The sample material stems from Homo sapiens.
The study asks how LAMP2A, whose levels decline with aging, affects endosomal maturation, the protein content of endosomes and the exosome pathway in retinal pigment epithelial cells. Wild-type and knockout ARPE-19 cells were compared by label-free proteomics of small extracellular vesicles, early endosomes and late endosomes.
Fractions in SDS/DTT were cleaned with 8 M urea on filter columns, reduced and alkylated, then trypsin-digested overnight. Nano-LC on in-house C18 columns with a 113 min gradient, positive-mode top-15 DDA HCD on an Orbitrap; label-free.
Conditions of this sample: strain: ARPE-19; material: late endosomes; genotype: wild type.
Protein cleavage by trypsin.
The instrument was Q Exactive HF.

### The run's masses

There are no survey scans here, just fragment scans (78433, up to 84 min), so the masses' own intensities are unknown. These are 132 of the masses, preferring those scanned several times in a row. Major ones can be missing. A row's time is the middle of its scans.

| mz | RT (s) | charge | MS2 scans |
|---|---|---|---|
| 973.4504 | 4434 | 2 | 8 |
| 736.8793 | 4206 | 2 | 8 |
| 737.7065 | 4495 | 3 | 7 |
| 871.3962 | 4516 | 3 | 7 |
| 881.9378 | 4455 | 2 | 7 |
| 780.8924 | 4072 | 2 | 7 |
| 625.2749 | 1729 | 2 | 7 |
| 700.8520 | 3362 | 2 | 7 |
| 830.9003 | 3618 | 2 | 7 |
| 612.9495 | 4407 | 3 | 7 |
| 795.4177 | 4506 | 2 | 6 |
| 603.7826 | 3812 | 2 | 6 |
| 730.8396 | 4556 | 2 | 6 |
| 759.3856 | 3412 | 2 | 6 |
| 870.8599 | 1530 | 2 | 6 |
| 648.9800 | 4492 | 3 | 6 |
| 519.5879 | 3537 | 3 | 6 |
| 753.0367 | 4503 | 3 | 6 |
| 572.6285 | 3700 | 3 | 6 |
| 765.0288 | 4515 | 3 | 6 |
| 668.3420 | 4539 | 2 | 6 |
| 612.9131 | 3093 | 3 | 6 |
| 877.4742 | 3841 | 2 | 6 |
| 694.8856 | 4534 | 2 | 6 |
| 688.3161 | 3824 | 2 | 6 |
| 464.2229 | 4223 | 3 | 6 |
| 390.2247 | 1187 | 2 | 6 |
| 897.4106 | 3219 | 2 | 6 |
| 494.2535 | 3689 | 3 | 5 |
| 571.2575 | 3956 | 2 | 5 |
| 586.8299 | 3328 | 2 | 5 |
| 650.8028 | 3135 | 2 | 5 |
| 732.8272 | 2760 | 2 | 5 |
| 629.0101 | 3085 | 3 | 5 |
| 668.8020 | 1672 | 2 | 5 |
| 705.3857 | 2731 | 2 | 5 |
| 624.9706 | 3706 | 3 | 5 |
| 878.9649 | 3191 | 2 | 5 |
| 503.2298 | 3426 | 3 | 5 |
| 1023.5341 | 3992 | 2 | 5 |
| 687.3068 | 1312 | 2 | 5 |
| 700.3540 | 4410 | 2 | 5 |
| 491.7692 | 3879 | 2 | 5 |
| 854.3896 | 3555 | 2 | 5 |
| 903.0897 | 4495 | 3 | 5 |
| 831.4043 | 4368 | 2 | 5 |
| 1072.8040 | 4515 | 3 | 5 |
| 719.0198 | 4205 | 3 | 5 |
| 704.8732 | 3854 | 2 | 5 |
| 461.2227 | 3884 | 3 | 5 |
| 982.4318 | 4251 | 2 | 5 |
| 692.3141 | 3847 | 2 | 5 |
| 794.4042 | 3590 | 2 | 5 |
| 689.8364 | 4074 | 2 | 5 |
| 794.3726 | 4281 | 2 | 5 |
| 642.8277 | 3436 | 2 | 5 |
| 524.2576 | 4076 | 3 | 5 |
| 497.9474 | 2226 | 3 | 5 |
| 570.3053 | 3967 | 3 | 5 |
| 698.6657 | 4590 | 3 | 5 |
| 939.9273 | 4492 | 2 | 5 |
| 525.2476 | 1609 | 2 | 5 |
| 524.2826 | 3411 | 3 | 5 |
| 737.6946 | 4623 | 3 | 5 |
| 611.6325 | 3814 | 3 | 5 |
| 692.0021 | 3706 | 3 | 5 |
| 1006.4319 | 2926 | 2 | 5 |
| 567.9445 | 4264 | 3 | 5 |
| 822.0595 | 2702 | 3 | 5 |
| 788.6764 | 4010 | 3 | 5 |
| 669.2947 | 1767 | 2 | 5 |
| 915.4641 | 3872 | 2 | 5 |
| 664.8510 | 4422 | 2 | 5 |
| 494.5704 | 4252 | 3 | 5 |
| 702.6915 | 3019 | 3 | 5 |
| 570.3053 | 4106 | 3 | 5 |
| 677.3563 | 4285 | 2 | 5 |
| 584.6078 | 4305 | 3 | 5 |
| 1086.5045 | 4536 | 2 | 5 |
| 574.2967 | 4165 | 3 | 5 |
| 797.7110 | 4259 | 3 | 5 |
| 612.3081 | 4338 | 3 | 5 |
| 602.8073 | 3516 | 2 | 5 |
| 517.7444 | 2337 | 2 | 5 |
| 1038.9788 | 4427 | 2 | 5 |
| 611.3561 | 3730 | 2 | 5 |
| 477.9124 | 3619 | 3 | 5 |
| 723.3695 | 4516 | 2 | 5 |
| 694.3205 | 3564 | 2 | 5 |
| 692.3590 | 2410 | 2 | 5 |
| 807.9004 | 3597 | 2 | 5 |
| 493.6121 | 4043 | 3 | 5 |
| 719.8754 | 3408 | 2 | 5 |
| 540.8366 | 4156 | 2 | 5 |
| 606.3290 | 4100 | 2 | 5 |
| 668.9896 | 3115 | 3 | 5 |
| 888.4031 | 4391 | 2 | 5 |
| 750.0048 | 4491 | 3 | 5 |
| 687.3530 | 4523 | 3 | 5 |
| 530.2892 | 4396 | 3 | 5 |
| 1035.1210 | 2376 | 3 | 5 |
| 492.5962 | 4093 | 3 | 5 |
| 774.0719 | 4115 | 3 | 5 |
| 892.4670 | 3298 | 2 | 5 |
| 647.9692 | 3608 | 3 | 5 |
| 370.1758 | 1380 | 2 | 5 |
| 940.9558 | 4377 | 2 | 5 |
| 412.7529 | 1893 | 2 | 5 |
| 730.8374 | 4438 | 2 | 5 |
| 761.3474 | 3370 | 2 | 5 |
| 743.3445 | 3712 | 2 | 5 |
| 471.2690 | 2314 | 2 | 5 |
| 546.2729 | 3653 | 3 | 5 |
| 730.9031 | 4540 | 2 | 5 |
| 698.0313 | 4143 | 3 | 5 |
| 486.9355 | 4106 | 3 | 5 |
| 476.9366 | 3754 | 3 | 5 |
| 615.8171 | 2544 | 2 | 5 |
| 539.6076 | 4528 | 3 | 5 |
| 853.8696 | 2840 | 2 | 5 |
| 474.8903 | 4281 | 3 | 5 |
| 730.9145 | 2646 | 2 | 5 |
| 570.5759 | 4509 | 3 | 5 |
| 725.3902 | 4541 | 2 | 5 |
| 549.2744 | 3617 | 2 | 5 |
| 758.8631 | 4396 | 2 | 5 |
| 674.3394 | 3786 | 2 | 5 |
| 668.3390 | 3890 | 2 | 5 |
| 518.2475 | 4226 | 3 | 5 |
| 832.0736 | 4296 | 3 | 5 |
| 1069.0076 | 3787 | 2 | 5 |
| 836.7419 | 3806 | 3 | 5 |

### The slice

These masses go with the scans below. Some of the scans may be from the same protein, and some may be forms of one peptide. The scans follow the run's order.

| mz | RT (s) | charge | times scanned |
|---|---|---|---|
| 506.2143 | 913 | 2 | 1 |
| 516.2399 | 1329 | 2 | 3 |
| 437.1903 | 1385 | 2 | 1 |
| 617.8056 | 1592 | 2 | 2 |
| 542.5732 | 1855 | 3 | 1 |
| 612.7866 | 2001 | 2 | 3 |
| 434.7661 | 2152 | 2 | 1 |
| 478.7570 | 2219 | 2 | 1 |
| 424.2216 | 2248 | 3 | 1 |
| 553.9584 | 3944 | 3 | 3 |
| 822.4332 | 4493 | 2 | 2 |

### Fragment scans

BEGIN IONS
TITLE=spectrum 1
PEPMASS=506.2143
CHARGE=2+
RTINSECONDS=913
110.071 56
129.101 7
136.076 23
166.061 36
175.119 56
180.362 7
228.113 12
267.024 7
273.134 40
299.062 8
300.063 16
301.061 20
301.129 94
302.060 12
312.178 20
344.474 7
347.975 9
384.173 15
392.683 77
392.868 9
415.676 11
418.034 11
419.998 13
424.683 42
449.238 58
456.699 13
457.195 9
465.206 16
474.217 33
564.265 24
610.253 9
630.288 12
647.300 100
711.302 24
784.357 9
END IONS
Peak annotations: 175.12 (y1), 312.18 (y2), 449.24 (y3), 564.27 (y4), 711.30 (y5), 424.68 (y6^2), 301.13 (b2), 647.30 (y5-CH4SO), 784.36 (y6-CH4SO), 392.68 (y6-CH4SO^2), 415.68 (y6-H2O^2), 273.13 (a2), 474.22 (prec-CH4SO^2), 110.07 (imm H), 136.08 (imm Y)
First choice: YHM(ox)DHHR [99%]
Protein: Sphingolipid delta(4)-desaturase DES1 (DEGS1, O15121)

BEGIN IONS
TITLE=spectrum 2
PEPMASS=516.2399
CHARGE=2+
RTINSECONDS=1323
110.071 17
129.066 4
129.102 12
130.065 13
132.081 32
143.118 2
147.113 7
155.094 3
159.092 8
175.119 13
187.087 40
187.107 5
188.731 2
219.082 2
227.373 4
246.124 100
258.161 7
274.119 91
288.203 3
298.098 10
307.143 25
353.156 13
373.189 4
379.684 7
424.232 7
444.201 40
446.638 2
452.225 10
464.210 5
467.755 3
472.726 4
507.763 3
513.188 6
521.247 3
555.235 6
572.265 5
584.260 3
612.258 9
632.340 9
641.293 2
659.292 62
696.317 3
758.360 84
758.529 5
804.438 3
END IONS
Peak annotations: 147.11 (y1), 307.14 (y2), 444.20 (y3), 572.27 (y4), 659.29 (y5), 758.36 (y6), 379.68 (y6^2), 472.73 (y7^2), 274.12 (b2), 373.19 (b3), 129.10 (y1-H2O), 555.24 (y4-NH3), 464.21 (y7-NH3^2), 246.12 (a2), 187.11 (int. VS), 298.10 (int. HC(cam)), 353.16 (int. SQH), 452.23 (int. VSQH), 513.19 (int. SQHC(cam)), 110.07 (imm H), 159.09 (imm W)
First choice: SWVSQHC(cam)K [99%]
Protein: Frizzled-2 (FZD2, Q14332)

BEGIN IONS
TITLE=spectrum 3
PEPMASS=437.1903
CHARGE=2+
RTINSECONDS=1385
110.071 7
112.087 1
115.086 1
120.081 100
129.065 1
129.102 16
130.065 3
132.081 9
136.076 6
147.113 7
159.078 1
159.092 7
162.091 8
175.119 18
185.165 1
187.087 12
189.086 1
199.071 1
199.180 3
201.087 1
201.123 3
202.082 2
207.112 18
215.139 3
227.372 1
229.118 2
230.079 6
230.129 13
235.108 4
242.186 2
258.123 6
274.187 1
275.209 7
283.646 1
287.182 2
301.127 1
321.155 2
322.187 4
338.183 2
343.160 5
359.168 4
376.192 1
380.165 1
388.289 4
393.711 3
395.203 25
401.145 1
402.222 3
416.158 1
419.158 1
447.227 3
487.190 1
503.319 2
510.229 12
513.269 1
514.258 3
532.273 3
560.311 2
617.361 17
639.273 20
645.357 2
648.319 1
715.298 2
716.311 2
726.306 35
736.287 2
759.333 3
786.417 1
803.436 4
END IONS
Peak annotations: 175.12 (y1), 338.18 (y2), 395.20 (y3), 510.23 (y4), 639.27 (y5), 726.31 (y6), 235.11 (b2), 321.16 (y2-NH3), 207.11 (a2), 112.09 (imm R-NH3), 120.08 (imm F), 136.08 (imm Y)
First choice: FSEDGYR [99%]
Protein: Frizzled-2 (FZD2, Q14332)
Looks chimeric with: AWNDIKK/2 at m/z 437.74, with 147.11 (y1), 258.12 (b2), 275.21 (y2), 388.29 (y3), 487.19 (b4), 503.32 (y4), 617.36 (y5), 803.44 (y6)

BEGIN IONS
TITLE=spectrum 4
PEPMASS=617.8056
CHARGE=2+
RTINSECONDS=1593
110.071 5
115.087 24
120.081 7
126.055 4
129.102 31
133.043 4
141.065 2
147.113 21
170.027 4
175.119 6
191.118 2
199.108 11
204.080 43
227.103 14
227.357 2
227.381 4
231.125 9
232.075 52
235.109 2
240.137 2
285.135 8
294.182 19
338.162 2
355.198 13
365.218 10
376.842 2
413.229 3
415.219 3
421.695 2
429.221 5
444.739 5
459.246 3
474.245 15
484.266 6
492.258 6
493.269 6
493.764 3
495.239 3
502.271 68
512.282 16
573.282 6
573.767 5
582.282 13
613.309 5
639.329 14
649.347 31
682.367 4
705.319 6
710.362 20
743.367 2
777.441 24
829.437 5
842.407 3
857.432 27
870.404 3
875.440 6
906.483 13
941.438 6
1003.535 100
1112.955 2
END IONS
Peak annotations: 147.11 (y1), 294.18 (y2), 365.22 (y3), 512.28 (y4), 649.35 (y5), 777.44 (y6), 906.48 (y7), 1003.54 (y8), 502.27 (y8^2), 582.28 (y9^2), 232.08 (b2), 941.44 (b8), 129.10 (y1-H2O), 444.74 (y7-H2O^2), 493.27 (y8-H2O^2), 493.76 (y8-NH3^2), 573.28 (y9-H2O^2), 573.77 (y9-NH3^2), 705.32 (b6-H2O), 204.08 (a2), 199.11 (int. PE-CO), 227.10 (int. PE), 285.14 (int. HF), 355.20 (int. PEK), 413.23 (int. KHF), 484.27 (int. KHFA), 492.26 (int. PEKH), 639.33 (int. PEKHF), 710.36 (int. PEKHFA), 110.07 (imm H), 120.08 (imm F), 133.04 (imm C(cam))
First choice: AC(cam)PEKHFAFK [99%]
Protein: Protein FAM3C (FAM3C, Q92520)

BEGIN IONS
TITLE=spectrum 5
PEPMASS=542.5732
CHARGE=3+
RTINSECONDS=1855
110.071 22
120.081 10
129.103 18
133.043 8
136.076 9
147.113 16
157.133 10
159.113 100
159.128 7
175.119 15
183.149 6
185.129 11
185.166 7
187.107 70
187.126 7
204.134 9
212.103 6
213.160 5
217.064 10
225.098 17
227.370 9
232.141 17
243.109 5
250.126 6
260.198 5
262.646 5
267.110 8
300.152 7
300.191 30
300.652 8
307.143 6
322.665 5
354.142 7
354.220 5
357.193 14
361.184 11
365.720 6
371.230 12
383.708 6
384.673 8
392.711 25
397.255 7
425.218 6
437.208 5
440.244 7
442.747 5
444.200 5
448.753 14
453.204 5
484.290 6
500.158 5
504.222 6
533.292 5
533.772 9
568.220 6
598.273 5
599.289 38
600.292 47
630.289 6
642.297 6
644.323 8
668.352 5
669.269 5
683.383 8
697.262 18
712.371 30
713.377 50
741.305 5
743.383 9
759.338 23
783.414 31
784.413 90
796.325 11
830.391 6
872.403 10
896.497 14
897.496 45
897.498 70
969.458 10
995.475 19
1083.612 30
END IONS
Peak annotations: 147.11 (y1), 260.20 (y2), 397.26 (y3), 484.29 (y4), 644.32 (y5), 322.67 (y5^2), 759.34 (y6), 830.39 (y7), 598.27 (y10^2), 568.22 (b5), 697.26 (b6), 796.33 (b7), 129.10 (y1-H2O), 217.06 (a2), 669.27 (a6), 110.07 (imm H), 133.04 (imm C(cam))
First choice: C(pyrocam)TVSHEVADC(cam)SHLK [35%]
Protein: Toll-like receptor 3 (TLR3, O15455), if the peptide is right

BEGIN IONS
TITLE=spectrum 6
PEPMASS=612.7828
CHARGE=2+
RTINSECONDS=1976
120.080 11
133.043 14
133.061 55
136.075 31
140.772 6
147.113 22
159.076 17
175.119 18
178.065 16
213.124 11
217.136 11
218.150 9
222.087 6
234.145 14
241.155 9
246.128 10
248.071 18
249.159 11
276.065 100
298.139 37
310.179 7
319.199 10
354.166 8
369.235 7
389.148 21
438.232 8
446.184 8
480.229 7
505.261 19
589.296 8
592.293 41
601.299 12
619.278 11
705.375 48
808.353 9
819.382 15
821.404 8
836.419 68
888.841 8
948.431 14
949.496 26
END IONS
Peak annotations: 147.11 (y1), 218.15 (y2), 319.20 (y3), 505.26 (y5), 592.29 (y6), 705.38 (y7), 836.42 (y8), 949.50 (y9), 276.07 (b2), 389.15 (b3), 819.38 (y8-NH3), 248.07 (a2), 133.04 (imm C(cam))
First choice: DC(cam)IMLSGETAK [99%]
Protein: Pyruvate kinase PKM (PKM, P14618) (or a close relative)

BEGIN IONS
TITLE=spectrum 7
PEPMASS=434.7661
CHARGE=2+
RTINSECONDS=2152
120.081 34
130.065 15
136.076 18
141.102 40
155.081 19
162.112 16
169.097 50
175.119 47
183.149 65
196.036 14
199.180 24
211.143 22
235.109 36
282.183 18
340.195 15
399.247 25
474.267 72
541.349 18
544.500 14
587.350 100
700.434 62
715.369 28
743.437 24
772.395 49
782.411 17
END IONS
Peak annotations: 175.12 (y1), 474.27 (y4), 587.35 (y5), 700.43 (y6), 399.25 (y7^2), 169.10 (b2), 282.18 (b3), 141.10 (a2), 183.15 (int. PI-CO), 211.14 (int. PI)
First choice: APIIAVT(fo)R [85%]
Protein: Pyruvate kinase PKM (PKM, P14618)

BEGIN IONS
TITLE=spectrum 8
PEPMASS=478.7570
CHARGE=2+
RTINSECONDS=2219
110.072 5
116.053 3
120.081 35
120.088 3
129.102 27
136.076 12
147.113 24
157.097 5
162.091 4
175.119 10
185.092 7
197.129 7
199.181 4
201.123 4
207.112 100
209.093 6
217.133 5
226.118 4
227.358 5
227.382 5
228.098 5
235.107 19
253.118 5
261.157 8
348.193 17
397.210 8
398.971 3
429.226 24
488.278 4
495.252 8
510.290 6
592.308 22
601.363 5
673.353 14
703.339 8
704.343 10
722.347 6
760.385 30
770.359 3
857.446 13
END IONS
Peak annotations: 147.11 (y1), 397.21 (y3), 510.29 (y4), 673.35 (y5), 760.39 (y6), 857.45 (y7), 429.23 (y7^2), 197.13 (b2), 129.10 (y1-H2O), 136.08 (imm Y)
First choice: VPSYLSYK [99%]
Protein: Frizzled-2 (FZD2, Q14332)

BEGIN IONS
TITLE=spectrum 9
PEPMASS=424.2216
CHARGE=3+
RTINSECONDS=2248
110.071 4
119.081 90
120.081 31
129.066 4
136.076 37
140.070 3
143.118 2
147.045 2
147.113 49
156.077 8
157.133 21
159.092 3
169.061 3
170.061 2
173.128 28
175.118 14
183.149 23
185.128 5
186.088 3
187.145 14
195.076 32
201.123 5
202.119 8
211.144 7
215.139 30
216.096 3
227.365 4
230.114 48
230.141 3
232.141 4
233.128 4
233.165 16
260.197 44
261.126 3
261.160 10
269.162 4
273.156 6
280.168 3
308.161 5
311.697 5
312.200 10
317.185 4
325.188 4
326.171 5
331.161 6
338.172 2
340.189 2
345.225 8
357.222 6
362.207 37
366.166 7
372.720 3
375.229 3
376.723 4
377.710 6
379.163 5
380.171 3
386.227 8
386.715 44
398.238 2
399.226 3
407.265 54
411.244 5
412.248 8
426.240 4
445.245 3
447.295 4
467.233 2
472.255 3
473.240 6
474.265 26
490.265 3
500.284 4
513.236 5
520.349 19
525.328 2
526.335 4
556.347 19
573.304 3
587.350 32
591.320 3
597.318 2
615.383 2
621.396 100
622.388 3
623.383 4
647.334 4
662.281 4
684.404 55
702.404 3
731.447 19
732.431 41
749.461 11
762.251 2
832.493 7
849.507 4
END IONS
Peak annotations: 147.11 (y1), 260.20 (y2), 407.27 (y3), 520.35 (y4), 261.16 (b2), 362.21 (b3), 233.17 (a2), 120.08 (imm F)
First choice: LFTNDC(cam)IFLK [95%]
Protein: LysM and putative peptidoglycan-binding domain-containing protein 2 (LYSMD2, Q8IV50)

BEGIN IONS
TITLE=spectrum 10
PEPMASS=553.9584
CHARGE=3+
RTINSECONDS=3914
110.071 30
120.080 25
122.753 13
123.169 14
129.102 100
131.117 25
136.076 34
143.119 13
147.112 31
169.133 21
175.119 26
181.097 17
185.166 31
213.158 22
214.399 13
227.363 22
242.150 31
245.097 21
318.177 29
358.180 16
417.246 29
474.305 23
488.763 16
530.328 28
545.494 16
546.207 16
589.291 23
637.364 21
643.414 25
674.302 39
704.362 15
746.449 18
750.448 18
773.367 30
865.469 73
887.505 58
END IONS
Peak annotations: 147.11 (y1), 318.18 (y3), 417.25 (y4), 530.33 (y5), 643.41 (y6), 887.51 (y8), 674.30 (b6), 773.37 (b7), 129.10 (y1-H2O), 358.18 (int. PM(ox)I)
First choice: VKDTDDVPM(ox)ILVGNK [99%]
Protein: Ras-related protein Rap-1b (RAP1B, P61224) (or a close relative)

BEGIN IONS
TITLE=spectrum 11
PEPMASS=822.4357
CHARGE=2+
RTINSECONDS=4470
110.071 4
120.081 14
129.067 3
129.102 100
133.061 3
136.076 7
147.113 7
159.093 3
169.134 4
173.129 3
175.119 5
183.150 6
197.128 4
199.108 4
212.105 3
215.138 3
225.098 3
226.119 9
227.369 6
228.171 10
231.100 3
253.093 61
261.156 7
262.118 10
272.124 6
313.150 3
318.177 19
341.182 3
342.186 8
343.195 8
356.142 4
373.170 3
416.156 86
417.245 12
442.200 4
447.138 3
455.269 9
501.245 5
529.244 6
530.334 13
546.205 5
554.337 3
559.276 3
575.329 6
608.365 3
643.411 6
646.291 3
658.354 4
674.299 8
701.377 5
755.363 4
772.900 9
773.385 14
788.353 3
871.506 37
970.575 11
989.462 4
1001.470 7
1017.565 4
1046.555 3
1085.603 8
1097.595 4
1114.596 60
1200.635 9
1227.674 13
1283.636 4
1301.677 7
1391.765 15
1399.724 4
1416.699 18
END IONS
Compared with scan 10, the neutral mass is about 16.00 Da lighter. Shared peaks include scan 10's b6, y1, y3, y4, y5 and y6. Moved by the same mass: scan 10's y8 to 871.51.
Peak annotations: 147.11 (y1), 261.16 (y2), 318.18 (y3), 417.25 (y4), 530.33 (y5), 643.41 (y6), 871.51 (y8), 970.58 (y9), 1085.60 (y10), 1200.64 (y11), 1301.68 (y12), 1416.70 (y13), 772.90 (y14^2), 228.17 (b2), 343.20 (b3), 559.28 (b5), 674.30 (b6), 129.10 (y1-H2O), 755.36 (b7-H2O), 342.19 (int. PMI), 447.14 (int. DTDD), 455.27 (int. PMIL), 554.34 (int. PMILV)
First choice: VKDTDDVPMILVGNK [99%]
Protein: Ras-related protein Rap-1b (RAP1B, P61224) (or a close relative)

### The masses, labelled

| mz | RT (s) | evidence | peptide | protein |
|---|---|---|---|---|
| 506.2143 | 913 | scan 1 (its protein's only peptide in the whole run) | YHM(ox)DHHR | DEGS1 (rests on one peptide) |
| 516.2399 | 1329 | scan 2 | SWVSQHC(cam)K | FZD2 |
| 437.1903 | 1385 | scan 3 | FSEDGYR | FZD2 |
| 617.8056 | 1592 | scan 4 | AC(cam)PEKHFAFK | FAM3C |
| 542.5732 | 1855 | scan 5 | C(pyrocam)TVSHEVADC(cam)SHLK (only a guess) | TLR3, if the peptide is right |
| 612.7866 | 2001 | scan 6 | DC(cam)IMLSGETAK | PKM (or a close relative) |
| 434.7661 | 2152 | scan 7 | APIIAVT(fo)R | PKM |
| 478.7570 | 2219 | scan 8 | VPSYLSYK | FZD2 |
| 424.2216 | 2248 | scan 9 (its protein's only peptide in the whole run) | LFTNDC(cam)IFLK | LYSMD2 (rests on one peptide) |
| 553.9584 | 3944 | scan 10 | VKDTDDVPM(ox)ILVGNK | RAP1B (or a close relative) |
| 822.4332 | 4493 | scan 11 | VKDTDDVPMILVGNK | RAP1B (or a close relative) |

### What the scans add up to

- Scans 2, 3 and 8: 3 peptides of Frizzled-2 (FZD2, Q14332). These scans cover residues 207-214, 310-316 and 493-500 of its 565 residues.
- Scans 6 and 7: 2 peptides of Pyruvate kinase PKM (PKM, P14618). These scans cover residues 357-367 and 448-455 of its 531 residues. 1 of the peptides could also come from a close relative.